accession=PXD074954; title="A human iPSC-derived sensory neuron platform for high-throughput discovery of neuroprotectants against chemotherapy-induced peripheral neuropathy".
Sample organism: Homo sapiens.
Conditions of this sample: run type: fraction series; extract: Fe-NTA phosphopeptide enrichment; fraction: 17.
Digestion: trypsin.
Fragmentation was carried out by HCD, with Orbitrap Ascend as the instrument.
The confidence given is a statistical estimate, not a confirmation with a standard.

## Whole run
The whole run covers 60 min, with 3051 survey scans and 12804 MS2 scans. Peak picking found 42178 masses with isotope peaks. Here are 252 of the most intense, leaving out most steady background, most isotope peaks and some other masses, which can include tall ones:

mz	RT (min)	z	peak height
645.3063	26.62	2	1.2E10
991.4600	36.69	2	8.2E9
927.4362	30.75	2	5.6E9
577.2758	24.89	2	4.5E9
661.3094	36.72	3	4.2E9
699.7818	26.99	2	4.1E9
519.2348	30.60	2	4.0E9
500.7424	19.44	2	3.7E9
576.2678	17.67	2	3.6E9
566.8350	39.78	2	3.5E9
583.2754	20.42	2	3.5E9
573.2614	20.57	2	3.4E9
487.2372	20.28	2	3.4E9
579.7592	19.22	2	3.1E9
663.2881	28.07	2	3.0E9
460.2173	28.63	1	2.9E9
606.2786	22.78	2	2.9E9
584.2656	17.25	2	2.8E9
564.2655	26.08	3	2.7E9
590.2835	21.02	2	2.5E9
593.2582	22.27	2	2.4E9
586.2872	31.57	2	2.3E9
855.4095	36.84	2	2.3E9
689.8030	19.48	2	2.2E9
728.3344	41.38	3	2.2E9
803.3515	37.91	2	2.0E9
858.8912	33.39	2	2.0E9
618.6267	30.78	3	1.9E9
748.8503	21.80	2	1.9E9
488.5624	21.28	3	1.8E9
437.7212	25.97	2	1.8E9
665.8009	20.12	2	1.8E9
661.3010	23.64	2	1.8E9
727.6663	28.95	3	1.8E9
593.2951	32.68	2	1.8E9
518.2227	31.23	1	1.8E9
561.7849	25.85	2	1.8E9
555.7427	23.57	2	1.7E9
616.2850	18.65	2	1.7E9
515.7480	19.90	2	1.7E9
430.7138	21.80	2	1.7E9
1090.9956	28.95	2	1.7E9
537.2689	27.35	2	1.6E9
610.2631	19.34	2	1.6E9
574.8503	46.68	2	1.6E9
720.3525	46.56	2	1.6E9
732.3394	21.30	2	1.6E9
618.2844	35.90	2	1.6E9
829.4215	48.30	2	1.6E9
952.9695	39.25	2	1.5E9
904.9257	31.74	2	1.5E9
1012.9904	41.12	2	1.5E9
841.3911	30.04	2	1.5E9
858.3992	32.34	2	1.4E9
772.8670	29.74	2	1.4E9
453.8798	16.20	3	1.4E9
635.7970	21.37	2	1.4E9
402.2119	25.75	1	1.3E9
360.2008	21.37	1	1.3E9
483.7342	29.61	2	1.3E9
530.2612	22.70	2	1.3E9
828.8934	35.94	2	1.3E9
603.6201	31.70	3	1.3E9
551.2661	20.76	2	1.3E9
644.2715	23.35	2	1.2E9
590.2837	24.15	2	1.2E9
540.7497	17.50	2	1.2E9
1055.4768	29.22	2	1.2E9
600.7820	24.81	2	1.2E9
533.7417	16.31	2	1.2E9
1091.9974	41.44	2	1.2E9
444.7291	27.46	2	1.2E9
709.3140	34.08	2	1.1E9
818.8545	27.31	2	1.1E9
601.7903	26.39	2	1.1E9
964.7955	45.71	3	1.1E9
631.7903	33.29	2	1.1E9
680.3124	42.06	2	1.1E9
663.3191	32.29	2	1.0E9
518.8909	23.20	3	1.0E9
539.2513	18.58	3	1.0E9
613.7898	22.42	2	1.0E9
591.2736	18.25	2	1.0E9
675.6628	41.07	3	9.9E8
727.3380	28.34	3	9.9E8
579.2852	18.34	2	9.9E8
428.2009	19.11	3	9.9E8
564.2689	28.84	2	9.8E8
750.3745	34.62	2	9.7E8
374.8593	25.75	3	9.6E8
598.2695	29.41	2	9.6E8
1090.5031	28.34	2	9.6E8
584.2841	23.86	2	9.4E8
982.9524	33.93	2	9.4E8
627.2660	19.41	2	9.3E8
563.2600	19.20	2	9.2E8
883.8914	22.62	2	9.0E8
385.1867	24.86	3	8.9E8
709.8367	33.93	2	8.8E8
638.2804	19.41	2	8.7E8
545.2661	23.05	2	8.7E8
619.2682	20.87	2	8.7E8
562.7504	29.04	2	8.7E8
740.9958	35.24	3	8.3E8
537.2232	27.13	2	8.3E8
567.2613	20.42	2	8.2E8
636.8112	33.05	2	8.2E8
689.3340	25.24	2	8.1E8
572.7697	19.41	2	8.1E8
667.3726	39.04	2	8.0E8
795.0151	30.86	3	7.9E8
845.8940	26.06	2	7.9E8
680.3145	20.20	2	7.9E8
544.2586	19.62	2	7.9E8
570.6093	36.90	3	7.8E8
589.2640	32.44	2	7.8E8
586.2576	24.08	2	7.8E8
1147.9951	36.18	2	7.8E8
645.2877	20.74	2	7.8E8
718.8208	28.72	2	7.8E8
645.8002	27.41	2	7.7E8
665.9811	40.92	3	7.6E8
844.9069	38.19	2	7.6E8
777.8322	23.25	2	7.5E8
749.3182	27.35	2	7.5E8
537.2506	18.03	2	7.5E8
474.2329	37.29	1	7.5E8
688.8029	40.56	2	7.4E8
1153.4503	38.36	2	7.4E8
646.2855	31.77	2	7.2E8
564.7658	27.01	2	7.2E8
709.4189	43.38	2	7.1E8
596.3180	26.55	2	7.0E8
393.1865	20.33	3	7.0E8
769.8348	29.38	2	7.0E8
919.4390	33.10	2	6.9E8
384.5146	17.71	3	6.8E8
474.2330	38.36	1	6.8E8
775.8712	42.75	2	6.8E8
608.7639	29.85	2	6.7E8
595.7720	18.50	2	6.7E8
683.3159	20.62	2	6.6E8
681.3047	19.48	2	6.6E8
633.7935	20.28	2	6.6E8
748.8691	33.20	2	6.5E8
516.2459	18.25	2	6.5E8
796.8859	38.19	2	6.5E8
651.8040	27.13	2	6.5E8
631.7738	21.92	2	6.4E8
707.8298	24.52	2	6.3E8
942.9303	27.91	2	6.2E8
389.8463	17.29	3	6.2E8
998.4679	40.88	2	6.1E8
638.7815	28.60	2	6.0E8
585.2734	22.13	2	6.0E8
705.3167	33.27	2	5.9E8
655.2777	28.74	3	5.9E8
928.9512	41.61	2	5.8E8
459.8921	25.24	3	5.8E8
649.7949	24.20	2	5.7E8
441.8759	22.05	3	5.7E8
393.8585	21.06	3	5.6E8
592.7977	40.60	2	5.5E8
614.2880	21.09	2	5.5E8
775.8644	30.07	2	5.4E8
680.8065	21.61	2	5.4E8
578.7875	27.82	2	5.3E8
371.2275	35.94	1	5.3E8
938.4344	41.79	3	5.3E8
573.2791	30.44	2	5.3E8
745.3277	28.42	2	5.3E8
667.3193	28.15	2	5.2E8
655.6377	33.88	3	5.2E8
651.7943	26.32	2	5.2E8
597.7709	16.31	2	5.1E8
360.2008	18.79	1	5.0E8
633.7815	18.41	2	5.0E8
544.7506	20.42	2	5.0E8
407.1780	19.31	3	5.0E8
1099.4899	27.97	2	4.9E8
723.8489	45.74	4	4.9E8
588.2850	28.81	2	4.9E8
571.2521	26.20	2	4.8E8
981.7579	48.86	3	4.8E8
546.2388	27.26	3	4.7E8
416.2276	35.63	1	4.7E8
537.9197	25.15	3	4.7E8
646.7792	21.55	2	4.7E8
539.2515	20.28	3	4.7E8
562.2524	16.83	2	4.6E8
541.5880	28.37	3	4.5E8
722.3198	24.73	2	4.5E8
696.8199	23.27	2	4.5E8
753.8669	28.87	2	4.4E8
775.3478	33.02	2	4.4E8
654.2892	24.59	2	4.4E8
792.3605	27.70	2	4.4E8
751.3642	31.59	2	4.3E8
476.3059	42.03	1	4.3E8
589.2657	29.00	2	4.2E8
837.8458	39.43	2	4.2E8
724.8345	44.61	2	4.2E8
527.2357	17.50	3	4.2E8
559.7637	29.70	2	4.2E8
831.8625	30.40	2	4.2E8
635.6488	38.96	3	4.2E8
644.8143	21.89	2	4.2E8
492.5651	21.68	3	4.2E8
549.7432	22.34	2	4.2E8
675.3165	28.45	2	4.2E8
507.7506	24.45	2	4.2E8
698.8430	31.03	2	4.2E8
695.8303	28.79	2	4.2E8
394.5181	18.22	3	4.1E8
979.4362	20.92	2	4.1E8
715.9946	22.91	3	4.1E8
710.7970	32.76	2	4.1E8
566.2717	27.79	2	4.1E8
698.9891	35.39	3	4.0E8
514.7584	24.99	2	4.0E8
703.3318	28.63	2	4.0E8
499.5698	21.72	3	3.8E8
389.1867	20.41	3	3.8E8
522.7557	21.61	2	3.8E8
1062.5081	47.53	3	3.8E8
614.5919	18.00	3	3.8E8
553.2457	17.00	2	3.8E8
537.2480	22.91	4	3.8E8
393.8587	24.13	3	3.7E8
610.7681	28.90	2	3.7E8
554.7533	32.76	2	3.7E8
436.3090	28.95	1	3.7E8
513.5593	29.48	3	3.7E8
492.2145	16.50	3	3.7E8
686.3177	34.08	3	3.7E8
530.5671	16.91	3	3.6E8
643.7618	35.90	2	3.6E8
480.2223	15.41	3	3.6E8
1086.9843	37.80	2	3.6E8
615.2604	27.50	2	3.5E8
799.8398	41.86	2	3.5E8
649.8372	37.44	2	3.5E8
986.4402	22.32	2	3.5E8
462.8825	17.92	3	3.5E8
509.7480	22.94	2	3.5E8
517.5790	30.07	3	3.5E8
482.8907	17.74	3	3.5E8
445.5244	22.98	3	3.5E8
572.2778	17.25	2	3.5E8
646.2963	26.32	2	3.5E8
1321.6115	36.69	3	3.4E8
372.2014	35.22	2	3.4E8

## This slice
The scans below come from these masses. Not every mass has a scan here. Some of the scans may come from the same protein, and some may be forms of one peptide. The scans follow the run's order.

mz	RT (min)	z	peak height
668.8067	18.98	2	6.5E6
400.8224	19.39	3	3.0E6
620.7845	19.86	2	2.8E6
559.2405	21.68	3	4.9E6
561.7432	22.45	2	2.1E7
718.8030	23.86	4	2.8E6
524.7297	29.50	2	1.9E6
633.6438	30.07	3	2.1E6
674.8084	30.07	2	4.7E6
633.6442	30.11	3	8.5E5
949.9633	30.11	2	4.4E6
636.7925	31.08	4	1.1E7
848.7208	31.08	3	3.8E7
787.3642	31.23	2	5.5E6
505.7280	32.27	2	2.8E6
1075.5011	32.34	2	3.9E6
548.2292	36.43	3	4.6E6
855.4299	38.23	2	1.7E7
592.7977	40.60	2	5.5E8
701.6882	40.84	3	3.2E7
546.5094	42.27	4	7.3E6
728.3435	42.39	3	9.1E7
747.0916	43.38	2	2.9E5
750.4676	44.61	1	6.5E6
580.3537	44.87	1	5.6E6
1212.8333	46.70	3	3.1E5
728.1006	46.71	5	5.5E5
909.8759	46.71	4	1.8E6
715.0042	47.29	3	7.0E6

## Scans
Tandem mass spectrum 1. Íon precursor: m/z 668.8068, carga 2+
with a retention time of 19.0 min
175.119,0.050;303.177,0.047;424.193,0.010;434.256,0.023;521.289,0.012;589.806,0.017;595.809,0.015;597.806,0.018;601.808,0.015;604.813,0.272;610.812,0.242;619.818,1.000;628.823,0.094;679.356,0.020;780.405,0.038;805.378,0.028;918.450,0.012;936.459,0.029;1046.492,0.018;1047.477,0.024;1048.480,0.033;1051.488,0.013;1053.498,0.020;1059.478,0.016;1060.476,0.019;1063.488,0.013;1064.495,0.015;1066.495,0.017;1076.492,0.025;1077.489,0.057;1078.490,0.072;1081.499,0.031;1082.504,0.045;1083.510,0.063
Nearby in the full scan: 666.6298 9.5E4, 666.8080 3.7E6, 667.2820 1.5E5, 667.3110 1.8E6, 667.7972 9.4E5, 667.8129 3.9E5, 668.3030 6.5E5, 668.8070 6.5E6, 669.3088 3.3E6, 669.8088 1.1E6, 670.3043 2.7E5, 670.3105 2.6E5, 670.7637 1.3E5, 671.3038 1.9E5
Candidate: [TMTpro]-ESSATSS[Phospho]QR [55%]; [TMTpro]-ESSATS[Phospho]SQR [40%]
Positional isomers that this scan does not fully resolve.
From: Protein PRRC2B (PRRC2B, Q5JSZ5)
Annotation, assuming the first:
- y1, 175.119
- y2, 303.177
- b1, 434.256
- b2, 521.289
- p-H3PO4^2+, 619.818
- b4, 679.356
- b5, 780.405
- y8-H3PO4, 805.378
- b7-H3PO4, 936.459

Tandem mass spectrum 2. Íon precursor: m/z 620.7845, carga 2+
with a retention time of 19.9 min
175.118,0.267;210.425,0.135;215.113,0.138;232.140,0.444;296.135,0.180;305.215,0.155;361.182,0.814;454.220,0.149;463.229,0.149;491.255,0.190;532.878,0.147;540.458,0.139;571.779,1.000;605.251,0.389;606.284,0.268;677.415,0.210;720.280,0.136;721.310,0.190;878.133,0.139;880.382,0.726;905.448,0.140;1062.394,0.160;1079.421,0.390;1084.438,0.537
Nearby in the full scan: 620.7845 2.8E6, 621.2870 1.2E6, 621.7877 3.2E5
Candidate: [TMTpro]-TDDEDEGR [99%]
From: FERM, ARHGEF and pleckstrin domain-containing protein 1 (FARP1, Q9Y4F1)
Annotation:
- y1, 175.118
- y2-NH3, 215.113
- y2, 232.140
- whole tag, 305.215
- y3, 361.182
- y5, 605.251
- y6, 720.280
- b5, 880.382

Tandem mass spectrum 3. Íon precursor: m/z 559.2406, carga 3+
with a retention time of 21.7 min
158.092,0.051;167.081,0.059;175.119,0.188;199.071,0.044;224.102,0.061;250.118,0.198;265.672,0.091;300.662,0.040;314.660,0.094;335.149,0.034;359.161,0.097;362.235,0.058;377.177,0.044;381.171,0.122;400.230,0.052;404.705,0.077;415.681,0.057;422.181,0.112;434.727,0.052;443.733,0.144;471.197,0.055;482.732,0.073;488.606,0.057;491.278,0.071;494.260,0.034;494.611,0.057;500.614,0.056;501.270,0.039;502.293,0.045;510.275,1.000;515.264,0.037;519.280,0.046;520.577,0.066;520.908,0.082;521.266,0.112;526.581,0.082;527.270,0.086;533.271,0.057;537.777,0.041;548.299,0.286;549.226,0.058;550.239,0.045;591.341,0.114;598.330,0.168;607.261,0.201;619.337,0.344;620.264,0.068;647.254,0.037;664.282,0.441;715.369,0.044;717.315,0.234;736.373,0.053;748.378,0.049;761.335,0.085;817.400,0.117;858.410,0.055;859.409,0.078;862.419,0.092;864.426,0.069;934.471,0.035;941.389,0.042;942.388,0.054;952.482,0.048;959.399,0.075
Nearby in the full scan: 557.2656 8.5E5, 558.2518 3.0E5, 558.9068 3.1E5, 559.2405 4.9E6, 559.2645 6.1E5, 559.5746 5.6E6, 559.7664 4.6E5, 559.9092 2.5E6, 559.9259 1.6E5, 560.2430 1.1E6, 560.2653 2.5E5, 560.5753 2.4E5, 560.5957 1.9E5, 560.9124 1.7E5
Candidate: [TMTpro]-GEGAES[Phospho]PGGQSC[Carbamidomethyl]R [99%]
From: FERM, ARHGEF and pleckstrin domain-containing protein 1 (FARP1, Q9Y4F1)
Annotation:
- y1-NH3, 158.092
- y1, 175.119
- y2, 335.149
- b1, 362.235
- y7^2+, 381.171
- y8-H3PO4^2+, 415.681
- y3, 422.181
- b2, 491.278
- p-H3PO4^3+, 526.581
- b3, 548.299
- y4, 550.239
- a4, 591.341
- y5, 607.261
- b4, 619.337
- y6-NH3, 647.254
- y6, 664.282
- b5, 748.378
- y7, 761.335
- b6-H3PO4, 817.400
- y9-H3PO4, 959.399

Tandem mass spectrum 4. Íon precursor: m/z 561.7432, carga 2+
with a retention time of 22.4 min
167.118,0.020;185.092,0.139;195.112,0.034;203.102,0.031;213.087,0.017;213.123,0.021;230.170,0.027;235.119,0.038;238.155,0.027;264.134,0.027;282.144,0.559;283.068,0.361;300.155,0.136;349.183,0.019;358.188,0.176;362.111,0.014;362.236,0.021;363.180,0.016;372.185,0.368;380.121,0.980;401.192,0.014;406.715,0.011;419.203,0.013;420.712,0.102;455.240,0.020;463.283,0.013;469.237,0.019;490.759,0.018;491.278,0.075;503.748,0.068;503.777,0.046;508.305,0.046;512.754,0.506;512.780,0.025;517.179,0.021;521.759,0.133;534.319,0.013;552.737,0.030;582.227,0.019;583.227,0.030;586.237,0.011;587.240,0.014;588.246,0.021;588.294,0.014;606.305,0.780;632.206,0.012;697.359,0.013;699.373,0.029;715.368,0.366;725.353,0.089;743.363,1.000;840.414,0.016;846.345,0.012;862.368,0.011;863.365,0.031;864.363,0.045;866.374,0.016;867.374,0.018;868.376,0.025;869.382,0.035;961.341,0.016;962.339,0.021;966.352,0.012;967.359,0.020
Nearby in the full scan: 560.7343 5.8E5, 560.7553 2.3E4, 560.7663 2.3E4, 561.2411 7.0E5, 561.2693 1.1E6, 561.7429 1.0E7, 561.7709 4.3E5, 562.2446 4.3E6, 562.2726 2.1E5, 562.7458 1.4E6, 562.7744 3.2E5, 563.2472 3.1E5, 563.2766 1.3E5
Candidate: [TMTpro]-GEDHPPS[Phospho] [99%]
From: Mediator of RNA polymerase II transcription subunit 10 (MED10, Q9BTT4)
Annotation:
- int PP-CO, 167.118
- y2-H3PO4, 185.092
- int PP, 195.112
- int HP, 235.119
- y3-H3PO4, 282.144
- y2, 283.068
- y3-H2O, 362.111
- b1, 362.236
- b4-H2O^2+, 363.180
- b4^2+, 372.185
- y3, 380.121
- y4-H3PO4, 419.203
- b5^2+, 420.712
- a2, 463.283
- b6^2+, 469.237
- b2, 491.278
- p-H3PO4^2+, 512.754
- y4, 517.179
- p-H2O^2+, 552.737
- b3-H2O, 588.294
- b3, 606.305
- y5, 632.206
- a4, 715.368
- b4-H2O, 725.353
- b4, 743.363
- b5, 840.414

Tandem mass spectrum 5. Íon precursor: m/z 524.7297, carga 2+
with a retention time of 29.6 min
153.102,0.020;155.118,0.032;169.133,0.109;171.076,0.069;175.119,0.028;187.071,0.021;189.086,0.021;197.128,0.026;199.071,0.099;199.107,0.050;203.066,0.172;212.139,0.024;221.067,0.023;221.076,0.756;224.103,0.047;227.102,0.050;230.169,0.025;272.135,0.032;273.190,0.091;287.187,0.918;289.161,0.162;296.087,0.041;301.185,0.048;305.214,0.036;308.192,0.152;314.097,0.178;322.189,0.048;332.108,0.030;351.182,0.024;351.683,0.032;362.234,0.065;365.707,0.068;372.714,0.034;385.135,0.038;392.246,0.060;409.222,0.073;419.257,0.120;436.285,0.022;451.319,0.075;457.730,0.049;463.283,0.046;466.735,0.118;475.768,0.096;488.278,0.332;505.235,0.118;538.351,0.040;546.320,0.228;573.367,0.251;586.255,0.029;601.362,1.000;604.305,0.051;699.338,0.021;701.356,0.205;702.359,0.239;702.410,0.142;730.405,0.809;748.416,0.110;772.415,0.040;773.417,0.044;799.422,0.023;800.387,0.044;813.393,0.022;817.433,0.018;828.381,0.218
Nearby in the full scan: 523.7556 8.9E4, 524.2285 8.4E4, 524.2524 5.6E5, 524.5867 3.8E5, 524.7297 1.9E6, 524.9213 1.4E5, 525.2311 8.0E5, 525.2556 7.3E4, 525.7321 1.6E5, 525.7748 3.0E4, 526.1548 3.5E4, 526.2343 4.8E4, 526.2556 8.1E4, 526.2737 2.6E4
Candidate: [TMTpro]-GGS[Phospho]LESD [99%]
From: Methyl-CpG-binding protein 2 (MECP2, P51608)
Annotation:
- y2-H2O, 203.066
- y2, 221.076
- whole tag, 305.214
- y3-H2O, 332.108
- b1, 362.234
- b2, 419.257
- b3-H3PO4, 488.278
- b3, 586.255
- b4-H3PO4, 601.362
- b4, 699.338
- b5-H3PO4, 730.405
- a5, 800.387
- b6-H3PO4, 817.433
- b5, 828.381

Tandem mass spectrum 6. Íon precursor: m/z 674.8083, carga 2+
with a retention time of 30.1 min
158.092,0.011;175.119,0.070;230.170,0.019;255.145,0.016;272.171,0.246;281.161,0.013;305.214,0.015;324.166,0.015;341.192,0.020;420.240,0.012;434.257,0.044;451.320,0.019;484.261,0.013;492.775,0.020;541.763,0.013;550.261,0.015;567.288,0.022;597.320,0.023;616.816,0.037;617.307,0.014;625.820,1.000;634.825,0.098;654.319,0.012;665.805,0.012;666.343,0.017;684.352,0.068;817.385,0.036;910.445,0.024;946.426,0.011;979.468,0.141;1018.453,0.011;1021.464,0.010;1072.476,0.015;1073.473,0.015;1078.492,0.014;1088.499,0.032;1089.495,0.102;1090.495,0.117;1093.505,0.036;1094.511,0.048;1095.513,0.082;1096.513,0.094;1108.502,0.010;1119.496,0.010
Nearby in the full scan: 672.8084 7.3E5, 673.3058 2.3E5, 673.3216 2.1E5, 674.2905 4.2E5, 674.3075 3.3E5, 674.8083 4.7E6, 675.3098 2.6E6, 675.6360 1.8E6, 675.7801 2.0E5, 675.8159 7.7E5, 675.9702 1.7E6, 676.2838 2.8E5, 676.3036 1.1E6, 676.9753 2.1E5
Candidate: [TMTpro]-EYSPES[Phospho]PR [99%]
From: Coiled-coil domain-containing protein 86 (CCDC86, Q9H6F5)
Annotation:
- y1-NH3, 158.092
- y1, 175.119
- y2-NH3, 255.145
- y2, 272.171
- whole tag, 305.214
- y3-H3PO4, 341.192
- b1, 434.257
- y5-H3PO4, 567.288
- b2, 597.320
- p-H3PO4^2+, 625.820
- y6-H3PO4, 654.319
- p-H2O^2+, 665.805
- b3-H2O, 666.343
- b3, 684.352
- y7-H3PO4, 817.385
- b5, 910.445
- b6-H3PO4, 979.468

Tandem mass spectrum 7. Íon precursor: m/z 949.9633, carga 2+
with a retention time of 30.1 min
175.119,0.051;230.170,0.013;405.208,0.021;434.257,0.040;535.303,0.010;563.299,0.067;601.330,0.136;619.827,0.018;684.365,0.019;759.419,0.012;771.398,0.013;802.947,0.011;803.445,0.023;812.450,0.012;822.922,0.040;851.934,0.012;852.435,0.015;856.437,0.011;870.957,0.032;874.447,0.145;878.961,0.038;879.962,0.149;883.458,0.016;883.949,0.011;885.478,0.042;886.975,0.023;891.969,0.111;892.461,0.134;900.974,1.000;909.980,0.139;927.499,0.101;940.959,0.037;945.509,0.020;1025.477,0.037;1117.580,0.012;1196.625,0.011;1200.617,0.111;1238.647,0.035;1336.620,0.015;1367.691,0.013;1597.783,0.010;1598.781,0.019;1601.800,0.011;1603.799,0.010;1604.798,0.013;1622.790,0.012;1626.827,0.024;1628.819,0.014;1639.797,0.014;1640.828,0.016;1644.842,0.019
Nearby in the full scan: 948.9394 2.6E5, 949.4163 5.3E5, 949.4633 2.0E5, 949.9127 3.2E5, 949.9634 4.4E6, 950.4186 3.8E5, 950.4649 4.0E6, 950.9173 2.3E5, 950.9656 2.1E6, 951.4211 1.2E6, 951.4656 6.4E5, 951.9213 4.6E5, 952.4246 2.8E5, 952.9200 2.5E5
Candidate: [TMTpro]-EEPVDSRT[Phospho]PVTER [99%]
From: Methyl-CpG-binding protein 2 (MECP2, P51608)
Annotation:
- y1, 175.119
- y3, 405.208
- b1, 434.257
- a2, 535.303
- b2, 563.299
- y5, 601.330
- y11-H3PO4^2+, 619.827
- y6-H3PO4, 684.365
- b4, 759.419
- b5-H2O, 856.437
- b5, 874.447
- p-H3PO4^2+, 900.974
- y8-H3PO4, 927.499
- p-H2O^2+, 940.959
- y8, 1025.477
- b7, 1117.580
- b8-H3PO4, 1200.617
- y11-H3PO4, 1238.647
- y11, 1336.620
- y12-H3PO4, 1367.691
- b12-H3PO4, 1626.827

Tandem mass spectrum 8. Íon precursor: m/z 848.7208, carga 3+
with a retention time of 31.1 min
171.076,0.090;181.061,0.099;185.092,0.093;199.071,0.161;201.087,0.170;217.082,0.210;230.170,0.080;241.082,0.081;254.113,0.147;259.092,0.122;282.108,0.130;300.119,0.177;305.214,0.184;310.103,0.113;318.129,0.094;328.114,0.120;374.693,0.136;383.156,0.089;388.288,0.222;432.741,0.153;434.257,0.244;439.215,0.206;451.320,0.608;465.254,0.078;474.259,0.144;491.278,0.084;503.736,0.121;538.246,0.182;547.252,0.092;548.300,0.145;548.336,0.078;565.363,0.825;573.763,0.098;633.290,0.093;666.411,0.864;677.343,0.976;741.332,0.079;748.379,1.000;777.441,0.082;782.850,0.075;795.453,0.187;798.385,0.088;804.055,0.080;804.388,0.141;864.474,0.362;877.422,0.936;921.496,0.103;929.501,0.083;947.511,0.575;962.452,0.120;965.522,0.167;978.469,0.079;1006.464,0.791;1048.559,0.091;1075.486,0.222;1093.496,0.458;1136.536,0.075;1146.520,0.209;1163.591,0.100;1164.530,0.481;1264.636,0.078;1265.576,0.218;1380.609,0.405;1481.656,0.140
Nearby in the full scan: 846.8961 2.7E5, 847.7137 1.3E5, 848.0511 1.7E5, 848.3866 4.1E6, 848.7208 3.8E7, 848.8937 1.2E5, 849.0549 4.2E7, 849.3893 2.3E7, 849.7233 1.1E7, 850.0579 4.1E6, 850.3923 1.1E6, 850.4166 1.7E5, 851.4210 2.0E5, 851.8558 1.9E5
Candidate: [TMTpro]-EGGEAEESATDTTS[Phospho]ETNK[TMTpro] [99%]
From: Phosphoprotein associated with glycosphingolipid-enriched microdomains 1 (PAG1, Q9NWQ8)
Annotation:
- int ES-H2O, 199.071
- int EA, 201.087
- int ES, 217.082
- int EE-H2O, 241.082
- int EE, 259.092
- int TDT-H2O, 300.119
- whole tag, 305.214
- int TDT, 318.129
- y5-H3PO4^2+, 432.741
- b1, 434.257
- y1, 451.320
- b2, 491.278
- b3, 548.300
- y2-NH3, 548.336
- y2, 565.363
- y3, 666.411
- b4, 677.343
- b5, 748.379
- y4-H2O, 777.441
- y4, 795.453
- y5-H3PO4, 864.474
- b6, 877.422
- y5, 962.452
- y6-H3PO4, 965.522
- a7, 978.469
- b7, 1006.464
- b8-H2O, 1075.486
- b8, 1093.496
- a9, 1136.536
- b9-H2O, 1146.520
- b9, 1164.530
- b10, 1265.576
- b11, 1380.609
- b12, 1481.656

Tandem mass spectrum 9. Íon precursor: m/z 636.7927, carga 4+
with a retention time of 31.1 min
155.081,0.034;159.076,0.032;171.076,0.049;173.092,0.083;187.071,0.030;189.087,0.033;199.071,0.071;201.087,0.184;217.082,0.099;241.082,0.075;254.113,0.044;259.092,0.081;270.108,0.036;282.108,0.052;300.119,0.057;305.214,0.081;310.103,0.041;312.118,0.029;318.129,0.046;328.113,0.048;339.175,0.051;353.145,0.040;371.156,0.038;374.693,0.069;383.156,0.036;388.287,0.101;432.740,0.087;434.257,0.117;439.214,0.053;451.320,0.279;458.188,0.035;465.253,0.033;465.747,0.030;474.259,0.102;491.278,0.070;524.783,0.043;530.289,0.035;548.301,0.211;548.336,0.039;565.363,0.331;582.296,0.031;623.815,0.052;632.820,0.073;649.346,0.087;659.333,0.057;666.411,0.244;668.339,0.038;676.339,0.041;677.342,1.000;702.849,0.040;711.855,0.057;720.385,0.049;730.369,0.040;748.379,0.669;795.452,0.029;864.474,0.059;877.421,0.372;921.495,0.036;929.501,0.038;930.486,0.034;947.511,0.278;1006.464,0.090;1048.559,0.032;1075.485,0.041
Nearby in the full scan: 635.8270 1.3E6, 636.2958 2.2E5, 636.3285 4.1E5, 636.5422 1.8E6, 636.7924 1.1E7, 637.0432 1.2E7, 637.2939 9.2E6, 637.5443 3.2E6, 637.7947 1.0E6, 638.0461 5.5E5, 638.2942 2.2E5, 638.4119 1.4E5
Same neutral mass as scan 8, in a different charge state and at about the same time. The peaks in common include scan 8's b4, b5, b6, b7, y1, y2, y3 and y4.
Candidate: [TMTpro]-EGGEAEESATDTTS[Phospho]ETNK[TMTpro] [85%]; other [15%]
From: Phosphoprotein associated with glycosphingolipid-enriched microdomains 1 (PAG1, Q9NWQ8)
Annotation:
- int AT-H2O, 155.081
- int SA, 159.076
- int AT, 173.092
- int GE, 187.071
- int ES-CO, 189.087
- int ES-H2O, 199.071
- int EA, 201.087
- int ES, 217.082
- int EE-H2O, 241.082
- int EE, 259.092
- int TDT-H2O, 300.119
- whole tag, 305.214
- int TDT, 318.129
- y5-H3PO4^2+, 432.740
- b1, 434.257
- y1, 451.320
- b2, 491.278
- b3-H2O, 530.289
- b3, 548.301
- y2-NH3, 548.336
- y2, 565.363
- a4, 649.346
- b4-H2O, 659.333
- y3, 666.411
- b4, 677.342
- a5, 720.385
- b5-H2O, 730.369
- b5, 748.379
- y4, 795.452
- y5-H3PO4, 864.474
- b6, 877.421
- b7, 1006.464
- b8-H2O, 1075.485

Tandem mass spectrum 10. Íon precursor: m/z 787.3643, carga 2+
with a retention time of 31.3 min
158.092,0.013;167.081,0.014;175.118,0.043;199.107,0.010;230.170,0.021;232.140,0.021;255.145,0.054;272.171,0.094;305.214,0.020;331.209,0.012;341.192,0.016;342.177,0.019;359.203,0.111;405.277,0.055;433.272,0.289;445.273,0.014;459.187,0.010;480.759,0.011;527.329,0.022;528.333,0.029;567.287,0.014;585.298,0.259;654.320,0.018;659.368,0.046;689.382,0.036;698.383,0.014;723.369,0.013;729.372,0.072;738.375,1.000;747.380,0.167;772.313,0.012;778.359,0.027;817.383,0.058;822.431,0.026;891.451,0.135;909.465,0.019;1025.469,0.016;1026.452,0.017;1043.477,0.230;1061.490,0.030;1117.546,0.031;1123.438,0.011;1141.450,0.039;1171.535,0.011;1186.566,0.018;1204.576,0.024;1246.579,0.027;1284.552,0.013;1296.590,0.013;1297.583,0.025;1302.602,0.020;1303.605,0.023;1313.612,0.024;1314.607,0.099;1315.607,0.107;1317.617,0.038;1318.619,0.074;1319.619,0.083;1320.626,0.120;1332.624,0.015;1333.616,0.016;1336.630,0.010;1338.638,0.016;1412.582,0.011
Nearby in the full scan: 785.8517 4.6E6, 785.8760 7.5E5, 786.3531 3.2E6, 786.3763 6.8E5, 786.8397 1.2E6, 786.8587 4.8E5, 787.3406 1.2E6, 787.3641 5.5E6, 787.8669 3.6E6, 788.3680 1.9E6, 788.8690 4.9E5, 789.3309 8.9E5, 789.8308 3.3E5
Compared with scan 6, this peptide measures about 225.11 Da heavier. Recurring here: that scan's y1 and y2. Shifted by that mass: that scan's b1 to 659.368 (b3 here), b2 to 822.431 (b4 here).
Candidate: [TMTpro]-QPEYS[Phospho]PESPR [99%]
From: Coiled-coil domain-containing protein 86 (CCDC86, Q9H6F5)
Annotation:
- y1-NH3, 158.092
- y1, 175.118
- y2-NH3, 255.145
- y2, 272.171
- whole tag, 305.214
- y3-H2O, 341.192
- y3-NH3, 342.177
- y3, 359.203
- a1, 405.277
- b1, 433.272
- y5-H2O, 567.287
- y5, 585.298
- y6-H3PO4, 654.320
- b3, 659.368
- p-H3PO4^2+, 738.375
- p-H2O^2+, 778.359
- y7-H3PO4, 817.383
- b4, 822.431
- b5-H3PO4, 891.451
- y9-H3PO4, 1043.477
- b7-H3PO4, 1117.546
- y9-H2O, 1123.438
- y9, 1141.450
- b8-H3PO4, 1204.576
- b8-H2O, 1284.552

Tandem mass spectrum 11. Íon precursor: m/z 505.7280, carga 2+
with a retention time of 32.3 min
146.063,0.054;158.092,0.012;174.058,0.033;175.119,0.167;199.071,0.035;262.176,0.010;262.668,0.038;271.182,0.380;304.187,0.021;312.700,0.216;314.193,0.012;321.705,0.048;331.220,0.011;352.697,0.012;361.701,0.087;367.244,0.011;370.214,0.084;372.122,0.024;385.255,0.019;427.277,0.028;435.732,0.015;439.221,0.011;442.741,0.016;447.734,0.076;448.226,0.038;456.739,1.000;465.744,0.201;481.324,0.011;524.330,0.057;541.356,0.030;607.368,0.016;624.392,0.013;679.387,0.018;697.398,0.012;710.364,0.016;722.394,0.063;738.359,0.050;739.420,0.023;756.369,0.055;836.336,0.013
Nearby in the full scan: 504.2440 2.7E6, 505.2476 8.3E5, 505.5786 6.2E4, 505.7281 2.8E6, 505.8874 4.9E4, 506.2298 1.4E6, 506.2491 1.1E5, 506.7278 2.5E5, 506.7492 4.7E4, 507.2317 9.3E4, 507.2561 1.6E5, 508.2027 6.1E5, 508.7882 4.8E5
Candidate: [Acetyl]-MDT[Phospho]PLRR [99%]
From: Coiled-coil domain-containing protein 86 (CCDC86, Q9H6F5)
Annotation:
- a1, 146.063
- y1-NH3, 158.092
- b1, 174.058
- y1, 175.119
- y4-NH3^2+, 262.668
- y4^2+, 271.182
- y5-H3PO4^2+, 312.700
- y2-NH3, 314.193
- y2, 331.220
- int PLR, 367.244
- y6-H3PO4^2+, 370.214
- b3-H3PO4, 372.122
- y3-NH3, 427.277
- p-H3PO4^2+, 456.739
- y4-NH3, 524.330
- y4, 541.356
- y5-H3PO4, 624.392
- b6-H3PO4, 738.359
- y6-H3PO4, 739.420
- b6, 836.336

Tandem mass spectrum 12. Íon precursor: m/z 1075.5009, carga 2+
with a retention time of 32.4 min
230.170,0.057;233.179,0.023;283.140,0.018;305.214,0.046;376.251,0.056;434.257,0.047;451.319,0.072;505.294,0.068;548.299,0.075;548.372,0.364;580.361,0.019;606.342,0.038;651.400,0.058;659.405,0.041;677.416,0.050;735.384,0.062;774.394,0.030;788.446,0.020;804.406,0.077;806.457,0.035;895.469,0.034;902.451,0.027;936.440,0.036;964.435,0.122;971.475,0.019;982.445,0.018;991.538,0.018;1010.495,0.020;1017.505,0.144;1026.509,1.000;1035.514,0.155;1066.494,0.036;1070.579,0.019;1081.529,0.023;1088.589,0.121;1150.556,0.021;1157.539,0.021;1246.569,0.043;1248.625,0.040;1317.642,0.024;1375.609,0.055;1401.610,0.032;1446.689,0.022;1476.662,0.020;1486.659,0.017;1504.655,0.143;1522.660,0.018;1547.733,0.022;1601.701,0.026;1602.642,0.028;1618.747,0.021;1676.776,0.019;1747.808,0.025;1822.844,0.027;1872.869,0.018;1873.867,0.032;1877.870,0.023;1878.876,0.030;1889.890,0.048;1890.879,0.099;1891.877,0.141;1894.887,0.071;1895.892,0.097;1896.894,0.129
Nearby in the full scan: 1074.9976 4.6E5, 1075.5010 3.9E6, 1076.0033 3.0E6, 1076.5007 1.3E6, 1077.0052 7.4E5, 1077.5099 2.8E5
Candidate: [TMTpro]-AETES[Phospho]C[Carbamidomethyl]PGQEEPK[TMTpro] [99%]
From: Histone-lysine N-methyltransferase 2C (KMT2C, Q8NEZ4)
Annotation:
- int PGQ, 283.140
- whole tag, 305.214
- b1, 376.251
- y1, 451.319
- b2, 505.294
- y2, 548.372
- b3, 606.342
- y3-H2O, 659.405
- y3, 677.416
- b4, 735.384
- y4-H2O, 788.446
- b5-H3PO4, 804.406
- y4, 806.457
- b6-H3PO4, 964.435
- y6, 991.538
- p-H3PO4^2+, 1026.509
- p-H2O^2+, 1066.494
- y7-H2O, 1070.579
- y7, 1088.589
- b9-H3PO4, 1246.569
- y8, 1248.625
- y9-H3PO4, 1317.642
- b10-H3PO4, 1375.609
- y10-H3PO4, 1446.689
- b11-H3PO4, 1504.655
- y11-H3PO4, 1547.733
- b12-H3PO4, 1601.701
- b11, 1602.642
- y12-H3PO4, 1676.776

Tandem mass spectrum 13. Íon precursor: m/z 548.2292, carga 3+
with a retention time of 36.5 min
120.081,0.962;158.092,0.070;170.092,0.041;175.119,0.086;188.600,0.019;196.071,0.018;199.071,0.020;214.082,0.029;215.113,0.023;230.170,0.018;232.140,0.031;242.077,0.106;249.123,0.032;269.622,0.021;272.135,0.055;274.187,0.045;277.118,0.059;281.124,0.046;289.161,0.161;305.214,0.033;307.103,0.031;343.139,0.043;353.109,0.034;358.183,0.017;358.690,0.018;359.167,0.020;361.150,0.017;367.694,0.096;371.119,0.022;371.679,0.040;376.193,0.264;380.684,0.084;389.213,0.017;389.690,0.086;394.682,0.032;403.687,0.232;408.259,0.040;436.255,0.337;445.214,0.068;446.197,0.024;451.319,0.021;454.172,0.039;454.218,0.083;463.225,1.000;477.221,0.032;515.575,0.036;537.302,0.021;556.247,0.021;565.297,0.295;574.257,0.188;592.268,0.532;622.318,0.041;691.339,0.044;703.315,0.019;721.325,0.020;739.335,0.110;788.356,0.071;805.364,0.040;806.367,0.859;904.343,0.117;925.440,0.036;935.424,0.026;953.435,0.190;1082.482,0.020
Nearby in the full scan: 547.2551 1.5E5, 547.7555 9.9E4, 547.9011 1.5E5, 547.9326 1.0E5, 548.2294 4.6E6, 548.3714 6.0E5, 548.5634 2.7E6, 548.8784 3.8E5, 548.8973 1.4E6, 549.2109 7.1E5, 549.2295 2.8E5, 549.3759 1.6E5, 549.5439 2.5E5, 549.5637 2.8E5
Candidate: [TMTpro]-MEGS[Phospho]DFESSGGR [99%]
From: Inhibitor of growth protein 5 (ING5, Q8WYH8)
Annotation:
- imm(F), 120.081
- y1-NH3, 158.092
- y1, 175.119
- y4^2+, 188.600
- y2-NH3, 215.113
- y2, 232.140
- int FE-CO, 249.123
- y3-NH3, 272.135
- int FE, 277.118
- y3, 289.161
- whole tag, 305.214
- y4-H2O, 358.183
- y4-NH3, 359.167
- y4, 376.193
- a1, 408.259
- b1, 436.255
- y5-H2O, 445.214
- y5-NH3, 446.197
- y5, 463.225
- p-H3PO4^3+, 515.575
- a2, 537.302
- b2, 565.297
- y6-H2O, 574.257
- y6, 592.268
- b3, 622.318
- b4-H3PO4, 691.339
- y7-H2O, 721.325
- y7, 739.335
- b5-H3PO4, 806.367
- b5, 904.343
- b6-H3PO4, 953.435
- b7-H3PO4, 1082.482

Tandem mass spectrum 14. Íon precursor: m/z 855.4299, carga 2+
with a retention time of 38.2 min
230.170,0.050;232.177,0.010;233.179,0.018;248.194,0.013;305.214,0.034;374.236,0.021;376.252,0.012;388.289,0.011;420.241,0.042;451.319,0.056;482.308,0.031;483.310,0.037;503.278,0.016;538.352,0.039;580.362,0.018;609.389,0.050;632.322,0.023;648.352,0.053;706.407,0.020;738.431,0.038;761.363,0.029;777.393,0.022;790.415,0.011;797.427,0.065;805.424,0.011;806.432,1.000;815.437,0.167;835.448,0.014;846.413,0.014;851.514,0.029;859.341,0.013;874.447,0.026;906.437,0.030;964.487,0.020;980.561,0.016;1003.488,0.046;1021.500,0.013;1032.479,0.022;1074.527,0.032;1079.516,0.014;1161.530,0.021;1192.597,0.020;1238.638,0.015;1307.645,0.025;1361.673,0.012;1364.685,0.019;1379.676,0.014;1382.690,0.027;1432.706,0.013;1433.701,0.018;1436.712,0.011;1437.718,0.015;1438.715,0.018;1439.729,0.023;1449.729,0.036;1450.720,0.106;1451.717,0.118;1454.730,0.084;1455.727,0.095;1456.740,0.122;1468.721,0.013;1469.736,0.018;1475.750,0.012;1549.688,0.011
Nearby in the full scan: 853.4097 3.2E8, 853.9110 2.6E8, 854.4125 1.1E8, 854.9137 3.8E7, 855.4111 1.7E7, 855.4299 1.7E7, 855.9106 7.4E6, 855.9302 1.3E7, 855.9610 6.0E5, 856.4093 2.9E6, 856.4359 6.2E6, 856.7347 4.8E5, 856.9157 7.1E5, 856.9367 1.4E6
Candidate: [TMTpro]-S[Phospho]EEELEASK[TMTpro] [99%]
From: [F-actin]-monooxygenase MICAL3 (MICAL3, Q7RTP6)
Annotation:
- whole tag, 305.214
- y1, 451.319
- b2-H3PO4, 503.278
- y2, 538.352
- y3, 609.389
- b3-H3PO4, 632.322
- y4, 738.431
- b4-H3PO4, 761.363
- p-H3PO4^2+, 806.432
- y5, 851.514
- b4, 859.341
- b5-H3PO4, 874.447
- y6, 980.561
- b6-H3PO4, 1003.488
- b7-H3PO4, 1074.527
- y8, 1238.638

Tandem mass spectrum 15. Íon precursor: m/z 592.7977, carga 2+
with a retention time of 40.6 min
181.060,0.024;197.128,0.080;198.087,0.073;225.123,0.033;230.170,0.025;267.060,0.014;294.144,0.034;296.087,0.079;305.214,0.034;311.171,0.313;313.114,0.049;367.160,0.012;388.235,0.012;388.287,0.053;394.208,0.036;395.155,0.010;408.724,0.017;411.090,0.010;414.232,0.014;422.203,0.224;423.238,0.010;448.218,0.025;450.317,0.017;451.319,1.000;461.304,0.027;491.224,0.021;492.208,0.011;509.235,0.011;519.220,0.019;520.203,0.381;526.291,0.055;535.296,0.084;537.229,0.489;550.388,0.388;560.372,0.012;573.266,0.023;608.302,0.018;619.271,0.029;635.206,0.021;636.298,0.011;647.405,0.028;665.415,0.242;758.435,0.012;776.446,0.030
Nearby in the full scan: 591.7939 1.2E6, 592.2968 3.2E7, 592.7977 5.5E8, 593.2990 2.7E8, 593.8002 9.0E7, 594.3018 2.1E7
Candidate: unidentified

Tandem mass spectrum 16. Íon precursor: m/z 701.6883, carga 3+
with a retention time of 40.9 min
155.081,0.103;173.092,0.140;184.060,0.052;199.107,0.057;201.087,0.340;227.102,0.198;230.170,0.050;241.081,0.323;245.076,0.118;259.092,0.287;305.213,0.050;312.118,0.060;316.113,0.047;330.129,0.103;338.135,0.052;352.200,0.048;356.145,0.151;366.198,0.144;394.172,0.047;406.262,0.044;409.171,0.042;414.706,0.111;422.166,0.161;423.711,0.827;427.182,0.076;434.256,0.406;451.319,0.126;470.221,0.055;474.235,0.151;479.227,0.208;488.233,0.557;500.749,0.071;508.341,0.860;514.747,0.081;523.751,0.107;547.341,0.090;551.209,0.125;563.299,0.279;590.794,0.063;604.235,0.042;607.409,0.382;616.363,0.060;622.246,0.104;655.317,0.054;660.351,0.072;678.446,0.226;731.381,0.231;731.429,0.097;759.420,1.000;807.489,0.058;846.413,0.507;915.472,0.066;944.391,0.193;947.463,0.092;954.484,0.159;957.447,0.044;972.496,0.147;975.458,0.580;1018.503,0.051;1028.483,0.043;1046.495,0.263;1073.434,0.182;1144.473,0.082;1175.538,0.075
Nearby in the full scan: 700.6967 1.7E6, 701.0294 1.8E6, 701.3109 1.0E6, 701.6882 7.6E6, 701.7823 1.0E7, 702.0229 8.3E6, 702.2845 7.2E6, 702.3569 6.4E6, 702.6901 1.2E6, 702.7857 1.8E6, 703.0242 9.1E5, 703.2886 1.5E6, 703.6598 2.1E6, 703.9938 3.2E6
Candidate: [TMTpro]-EEPVSS[Phospho]GPEEAVGK[TMTpro] [55%]; [TMTpro]-EEPVS[Phospho]SGPEEAVGK[TMTpro] [45%]
Positional isomers that this scan does not fully resolve.
From: Nucleolar protein 56 (NOP56, O00567)
Annotation, assuming the first:
- whole tag, 305.213
- int EEA-H2O, 312.118
- int EEA, 330.129
- int PEE-H2O, 338.135
- int PEE, 356.145
- a1, 406.262
- int PEEA, 427.182
- b1, 434.256
- y1, 451.319
- y2, 508.341
- b2, 563.299
- y3, 607.409
- b3, 660.351
- y4, 678.446
- a4, 731.429
- b4, 759.420
- y5, 807.489
- b6-H3PO4, 915.472
- b7-H3PO4, 972.496

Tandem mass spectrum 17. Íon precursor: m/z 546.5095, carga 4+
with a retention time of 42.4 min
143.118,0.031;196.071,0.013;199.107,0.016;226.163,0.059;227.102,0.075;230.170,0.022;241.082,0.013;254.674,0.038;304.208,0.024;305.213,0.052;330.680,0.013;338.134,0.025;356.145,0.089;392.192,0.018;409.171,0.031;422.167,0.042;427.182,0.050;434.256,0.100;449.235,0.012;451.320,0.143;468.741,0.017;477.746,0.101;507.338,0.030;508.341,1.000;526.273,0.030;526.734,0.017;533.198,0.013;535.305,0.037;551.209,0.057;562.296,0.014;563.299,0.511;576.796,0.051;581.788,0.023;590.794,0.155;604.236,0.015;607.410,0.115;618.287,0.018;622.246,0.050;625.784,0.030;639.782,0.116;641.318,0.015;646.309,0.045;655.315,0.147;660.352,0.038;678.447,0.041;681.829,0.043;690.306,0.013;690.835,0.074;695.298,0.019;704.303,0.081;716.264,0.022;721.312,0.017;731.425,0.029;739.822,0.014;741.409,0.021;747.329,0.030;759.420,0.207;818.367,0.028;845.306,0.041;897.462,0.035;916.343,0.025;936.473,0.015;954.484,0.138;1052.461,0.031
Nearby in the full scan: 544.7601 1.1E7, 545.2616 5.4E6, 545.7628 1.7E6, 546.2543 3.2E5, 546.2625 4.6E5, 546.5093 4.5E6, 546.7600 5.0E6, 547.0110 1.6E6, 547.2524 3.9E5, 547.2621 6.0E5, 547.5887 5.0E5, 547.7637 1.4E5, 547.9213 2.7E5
Candidate: [TMTpro]-EEPVS[Phospho]S[Phospho]GPEEAVGK[TMTpro] [99%]
From: Nucleolar protein 56 (NOP56, O00567)
Annotation:
- int EP-CO, 199.107
- y1^2+, 226.163
- int EP, 227.102
- y2^2+, 254.674
- y3^2+, 304.208
- whole tag, 305.213
- int PEE-H2O, 338.134
- int PEE, 356.145
- int PEEA, 427.182
- b1, 434.256
- y1, 451.320
- y2, 508.341
- a2, 535.305
- b2, 563.299
- y3, 607.410
- b3, 660.352
- y4, 678.447
- a4, 731.425
- b4-H2O, 741.409
- b4, 759.420
- b7-H3PO4, 1052.461

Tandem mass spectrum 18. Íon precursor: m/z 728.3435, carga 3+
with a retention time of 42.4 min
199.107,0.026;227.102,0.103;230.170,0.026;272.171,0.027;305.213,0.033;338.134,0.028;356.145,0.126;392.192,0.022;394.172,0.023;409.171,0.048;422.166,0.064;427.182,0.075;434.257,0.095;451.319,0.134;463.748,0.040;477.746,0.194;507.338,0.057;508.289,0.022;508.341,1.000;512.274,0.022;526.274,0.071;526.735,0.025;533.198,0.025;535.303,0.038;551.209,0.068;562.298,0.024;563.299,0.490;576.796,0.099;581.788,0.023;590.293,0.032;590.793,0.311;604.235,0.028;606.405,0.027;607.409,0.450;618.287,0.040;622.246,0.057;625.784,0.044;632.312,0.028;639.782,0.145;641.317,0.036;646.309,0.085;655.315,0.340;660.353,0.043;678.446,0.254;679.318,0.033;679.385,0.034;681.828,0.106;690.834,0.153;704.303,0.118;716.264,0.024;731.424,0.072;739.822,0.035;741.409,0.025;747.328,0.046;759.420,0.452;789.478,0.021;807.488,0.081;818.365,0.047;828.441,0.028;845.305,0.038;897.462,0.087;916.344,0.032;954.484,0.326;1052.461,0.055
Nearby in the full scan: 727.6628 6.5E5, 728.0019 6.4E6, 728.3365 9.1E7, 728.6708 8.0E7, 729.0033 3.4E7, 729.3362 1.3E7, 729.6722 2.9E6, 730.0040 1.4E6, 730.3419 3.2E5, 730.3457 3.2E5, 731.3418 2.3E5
The same neutral mass as scan 17, at another charge and at about the same time. The peaks in common include that scan's b1, b2, b3, b4, y1, y2, y3 and y4.
Candidate: [TMTpro]-EEPVS[Phospho]S[Phospho]GPEEAVGK[TMTpro] [99%]
From: Nucleolar protein 56 (NOP56, O00567)
Annotation:
- int EP-CO, 199.107
- int EP, 227.102
- whole tag, 305.213
- int PEE-H2O, 338.134
- int PEE, 356.145
- int PEEA, 427.182
- b1, 434.257
- y1, 451.319
- y7-H2O^2+, 508.289
- y2, 508.341
- a2, 535.303
- b2, 563.299
- y3, 607.409
- b3, 660.353
- y4, 678.446
- a4, 731.424
- b4-H2O, 741.409
- b4, 759.420
- y5-H2O, 789.478
- y5, 807.488
- b5-H3PO4, 828.441
- b7-H3PO4, 1052.461

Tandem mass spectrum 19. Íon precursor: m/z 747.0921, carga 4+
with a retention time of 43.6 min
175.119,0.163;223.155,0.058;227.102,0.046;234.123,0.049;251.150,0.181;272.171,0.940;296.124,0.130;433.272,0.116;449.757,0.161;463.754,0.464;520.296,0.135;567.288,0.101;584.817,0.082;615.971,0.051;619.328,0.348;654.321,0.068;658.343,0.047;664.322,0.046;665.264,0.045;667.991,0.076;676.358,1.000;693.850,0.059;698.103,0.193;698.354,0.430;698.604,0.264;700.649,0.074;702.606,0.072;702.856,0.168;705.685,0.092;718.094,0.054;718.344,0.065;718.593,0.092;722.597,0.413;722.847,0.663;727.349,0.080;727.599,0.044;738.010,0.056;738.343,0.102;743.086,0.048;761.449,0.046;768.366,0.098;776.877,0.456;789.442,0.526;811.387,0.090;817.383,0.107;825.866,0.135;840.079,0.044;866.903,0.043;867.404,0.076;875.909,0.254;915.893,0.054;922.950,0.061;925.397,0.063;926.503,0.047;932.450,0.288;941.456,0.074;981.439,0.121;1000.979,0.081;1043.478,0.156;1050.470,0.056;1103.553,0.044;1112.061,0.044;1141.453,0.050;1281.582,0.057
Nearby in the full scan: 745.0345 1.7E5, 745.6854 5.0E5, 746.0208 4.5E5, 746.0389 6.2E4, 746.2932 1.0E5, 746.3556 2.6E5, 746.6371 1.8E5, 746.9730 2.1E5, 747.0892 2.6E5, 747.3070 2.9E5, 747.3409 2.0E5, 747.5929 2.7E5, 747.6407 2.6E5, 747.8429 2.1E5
Against scan 10, the neutral mass is about 1411.63 Da heavier. Shared peaks include that scan's b1, y1, y2 and y9.
Candidate: [TMTpro]-QQDLHLES[Phospho]PQRQPEYSPES[Phospho]PR [98%]
From: Coiled-coil domain-containing protein 86 (CCDC86, Q9H6F5)
Annotation:
- y1, 175.119
- int LH-CO, 223.155
- int PE, 227.102
- int LH, 251.150
- y2, 272.171
- b1, 433.272
- b5^2+, 463.754
- b6^2+, 520.296
- y5-H3PO4, 567.288
- b7^2+, 584.817
- b8-H3PO4^2+, 619.328
- y6-H3PO4, 654.321
- b3-H2O, 658.343
- y11-H3PO4^2+, 664.322
- y5, 665.264
- b3, 676.358
- p-H3PO4^4+, 722.597
- p-H3PO4^4+ isotope, 722.847
- a4, 761.449
- y13-H3PO4^2+, 776.877
- b4, 789.442
- y7-H3PO4, 817.383
- y13^2+, 825.866
- b12^2+, 922.950
- b5, 926.503
- y16-H3PO4^2+, 981.439
- y9-H3PO4, 1043.478
- b16-H3PO4^2+, 1112.061
- y9, 1141.453

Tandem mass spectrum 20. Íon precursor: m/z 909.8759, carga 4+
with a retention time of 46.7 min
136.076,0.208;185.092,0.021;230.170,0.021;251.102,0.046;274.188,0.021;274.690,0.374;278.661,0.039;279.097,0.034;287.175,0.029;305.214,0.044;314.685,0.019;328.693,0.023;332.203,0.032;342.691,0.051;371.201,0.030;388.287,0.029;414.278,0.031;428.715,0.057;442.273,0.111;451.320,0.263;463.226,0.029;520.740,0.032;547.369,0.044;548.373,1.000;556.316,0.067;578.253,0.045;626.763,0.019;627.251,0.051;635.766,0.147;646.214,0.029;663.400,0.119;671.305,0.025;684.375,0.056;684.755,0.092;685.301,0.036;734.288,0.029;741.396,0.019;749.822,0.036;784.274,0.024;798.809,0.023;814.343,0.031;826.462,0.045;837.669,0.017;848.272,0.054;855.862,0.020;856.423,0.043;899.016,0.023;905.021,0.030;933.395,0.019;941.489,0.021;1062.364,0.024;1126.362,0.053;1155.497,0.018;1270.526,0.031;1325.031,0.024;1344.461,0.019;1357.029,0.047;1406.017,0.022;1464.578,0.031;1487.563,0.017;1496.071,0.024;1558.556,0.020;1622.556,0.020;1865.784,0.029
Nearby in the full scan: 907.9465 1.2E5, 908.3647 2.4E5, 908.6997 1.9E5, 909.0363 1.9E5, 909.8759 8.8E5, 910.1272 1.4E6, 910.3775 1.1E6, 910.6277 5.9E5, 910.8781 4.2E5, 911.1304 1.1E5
Candidate: [TMTpro]-HNQGDS[Phospho]DDDVEETHPM[Oxidation]DGNDSDYDPK[TMTpro] [99%]
From: REST corepressor 3 (RCOR3, Q9P2K3)
Annotation:
- imm(Y), 136.076
- int DY-CO, 251.102
- y2^2+, 274.690
- b2^2+, 278.661
- int DY, 279.097
- whole tag, 305.214
- y3^2+, 332.203
- b3^2+, 342.691
- b4^2+, 371.201
- a1, 414.278
- b5^2+, 428.715
- b1, 442.273
- y1, 451.320
- b6-H3PO4^2+, 463.226
- b7-H3PO4^2+, 520.740
- y2, 548.373
- b2, 556.316
- b8-H3PO4^2+, 578.253
- b9-H3PO4^2+, 635.766
- int PM[Oxidation]DGND, 646.214
- y3, 663.400
- b3, 684.375
- b9^2+, 684.755
- b10-H3PO4^2+, 685.301
- b10^2+, 734.288
- b4, 741.396
- b11-H3PO4^2+, 749.822
- b11^2+, 798.809
- b12-H3PO4^2+, 814.343
- y4, 826.462
- b5, 856.423
- b14-H3PO4^2+, 933.395
- y5, 941.489
- b8-H3PO4, 1155.497
- b9-H3PO4, 1270.526
- b22-H3PO4^2+, 1357.029
- b22^2+, 1406.017
- b24-H3PO4^2+, 1496.071
- b14-H3PO4, 1865.784

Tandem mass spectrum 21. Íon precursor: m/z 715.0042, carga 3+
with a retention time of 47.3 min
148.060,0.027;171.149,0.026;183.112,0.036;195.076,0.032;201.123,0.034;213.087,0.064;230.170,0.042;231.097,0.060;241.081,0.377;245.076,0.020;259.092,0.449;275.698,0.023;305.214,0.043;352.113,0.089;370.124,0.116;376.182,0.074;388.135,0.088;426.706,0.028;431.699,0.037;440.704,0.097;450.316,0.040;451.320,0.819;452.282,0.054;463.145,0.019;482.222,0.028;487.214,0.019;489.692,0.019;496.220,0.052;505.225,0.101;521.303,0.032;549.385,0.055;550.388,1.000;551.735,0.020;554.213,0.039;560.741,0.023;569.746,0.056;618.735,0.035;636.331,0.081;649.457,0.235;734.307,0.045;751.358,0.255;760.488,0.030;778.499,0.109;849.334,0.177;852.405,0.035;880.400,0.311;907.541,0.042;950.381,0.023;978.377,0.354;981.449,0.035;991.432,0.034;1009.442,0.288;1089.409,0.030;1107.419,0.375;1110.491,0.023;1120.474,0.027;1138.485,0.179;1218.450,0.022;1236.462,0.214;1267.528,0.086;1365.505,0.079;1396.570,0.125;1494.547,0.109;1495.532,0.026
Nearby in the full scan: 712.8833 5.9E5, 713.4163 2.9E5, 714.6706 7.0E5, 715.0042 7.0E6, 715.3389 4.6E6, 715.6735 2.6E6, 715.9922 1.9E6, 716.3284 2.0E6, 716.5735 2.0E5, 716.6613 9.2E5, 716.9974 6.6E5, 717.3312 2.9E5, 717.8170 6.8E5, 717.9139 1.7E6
Candidate: [TMTpro]-FS[Phospho]DDEEEEEVVK[TMTpro] [99%]
From: Protein PRRC2B (PRRC2B, Q5JSZ5)
Annotation:
- int EE-CO, 231.097
- int EE-H2O, 241.081
- int DE, 245.076
- int EE, 259.092
- y2^2+, 275.698
- whole tag, 305.214
- int EEE-H2O, 370.124
- int EEE, 388.135
- y1, 451.320
- b1, 452.282
- b2-H3PO4, 521.303
- y2, 550.388
- b3-H3PO4, 636.331
- y3, 649.457
- b3, 734.307
- b4-H3PO4, 751.358
- y4-H2O, 760.488
- y4, 778.499
- b4, 849.334
- b5-H3PO4, 880.400
- y5, 907.541
- a5, 950.381
- b5, 978.377
- b6-H3PO4, 1009.442
- b6-H2O, 1089.409
- b6, 1107.419
- b7-H3PO4, 1138.485
- b7-H2O, 1218.450
- b7, 1236.462
- b8-H3PO4, 1267.528
- b8, 1365.505
- b9-H3PO4, 1396.570
- b9, 1494.547

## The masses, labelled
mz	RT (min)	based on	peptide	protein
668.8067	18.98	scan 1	[TMTpro]-ESSATSS[Phospho]QR (site uncertain)	PRRC2B
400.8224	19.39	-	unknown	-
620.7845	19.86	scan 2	[TMTpro]-TDDEDEGR	FARP1
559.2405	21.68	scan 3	[TMTpro]-GEGAES[Phospho]PGGQSC[Carbamidomethyl]R	FARP1
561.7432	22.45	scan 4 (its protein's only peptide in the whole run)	[TMTpro]-GEDHPPS[Phospho]	MED10 (rests on one peptide)
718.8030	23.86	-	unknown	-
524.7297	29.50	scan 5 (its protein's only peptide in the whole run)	[TMTpro]-GGS[Phospho]LESD	MECP2 (rests on one peptide)
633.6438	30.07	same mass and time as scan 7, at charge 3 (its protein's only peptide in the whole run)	[TMTpro]-EEPVDSRT[Phospho]PVTER	MECP2 (rests on one peptide)
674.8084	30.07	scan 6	[TMTpro]-EYSPES[Phospho]PR	CCDC86
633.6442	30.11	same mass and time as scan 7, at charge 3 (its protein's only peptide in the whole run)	[TMTpro]-EEPVDSRT[Phospho]PVTER	MECP2 (rests on one peptide)
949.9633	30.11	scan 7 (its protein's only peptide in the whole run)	[TMTpro]-EEPVDSRT[Phospho]PVTER	MECP2 (rests on one peptide)
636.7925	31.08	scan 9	[TMTpro]-EGGEAEESATDTTS[Phospho]ETNK[TMTpro]	PAG1
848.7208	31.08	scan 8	[TMTpro]-EGGEAEESATDTTS[Phospho]ETNK[TMTpro]	PAG1
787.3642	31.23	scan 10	[TMTpro]-QPEYS[Phospho]PESPR	CCDC86
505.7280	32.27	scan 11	[Acetyl]-MDT[Phospho]PLRR	CCDC86
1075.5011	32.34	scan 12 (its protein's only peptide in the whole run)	[TMTpro]-AETES[Phospho]C[Carbamidomethyl]PGQEEPK[TMTpro]	KMT2C (rests on one peptide)
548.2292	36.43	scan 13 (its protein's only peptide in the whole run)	[TMTpro]-MEGS[Phospho]DFESSGGR	ING5 (rests on one peptide)
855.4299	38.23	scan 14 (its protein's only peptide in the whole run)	[TMTpro]-S[Phospho]EEELEASK[TMTpro]	MICAL3 (rests on one peptide)
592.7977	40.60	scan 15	unknown	-
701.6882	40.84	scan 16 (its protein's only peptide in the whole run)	[TMTpro]-EEPVSS[Phospho]GPEEAVGK[TMTpro] (site uncertain)	NOP56 (rests on one peptide)
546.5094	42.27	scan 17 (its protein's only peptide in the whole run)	[TMTpro]-EEPVS[Phospho]S[Phospho]GPEEAVGK[TMTpro]	NOP56 (rests on one peptide)
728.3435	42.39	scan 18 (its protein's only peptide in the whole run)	[TMTpro]-EEPVS[Phospho]S[Phospho]GPEEAVGK[TMTpro]	NOP56 (rests on one peptide)
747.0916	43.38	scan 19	[TMTpro]-QQDLHLES[Phospho]PQRQPEYSPES[Phospho]PR	CCDC86
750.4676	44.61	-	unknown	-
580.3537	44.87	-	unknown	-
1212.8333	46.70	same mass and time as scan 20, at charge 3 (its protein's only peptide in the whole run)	[TMTpro]-HNQGDS[Phospho]DDDVEETHPM[Oxidation]DGNDSDYDPK[TMTpro]	RCOR3 (rests on one peptide)
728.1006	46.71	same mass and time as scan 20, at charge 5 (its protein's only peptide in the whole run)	[TMTpro]-HNQGDS[Phospho]DDDVEETHPM[Oxidation]DGNDSDYDPK[TMTpro]	RCOR3 (rests on one peptide)
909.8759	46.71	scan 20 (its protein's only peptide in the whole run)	[TMTpro]-HNQGDS[Phospho]DDDVEETHPM[Oxidation]DGNDSDYDPK[TMTpro]	RCOR3 (rests on one peptide)
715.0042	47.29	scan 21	[TMTpro]-FS[Phospho]DDEEEEEVVK[TMTpro]	PRRC2B

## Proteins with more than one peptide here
- Scans 1 and 21: 2 peptides of Protein PRRC2B (PRRC2B, Q5JSZ5). These scans cover residues 387-398 and 1681-1689 of its 2229 residues.
- Scans 2 and 3: 2 peptides of FERM, ARHGEF and pleckstrin domain-containing protein 1 (FARP1, Q9Y4F1). These scans cover residues 398-410 and 525-532 of its 1045 residues.
- Scans 5 and 7: 2 peptides of Methyl-CpG-binding protein 2 (MECP2, P51608). These scans cover residues 421-427 and 472-484 of its 486 residues.
- Scans 6, 10, 11 and 19: 4 peptides of Coiled-coil domain-containing protein 86 (CCDC86, Q9H6F5). These scans cover residues 1-7 and 95-115 of its 360 residues.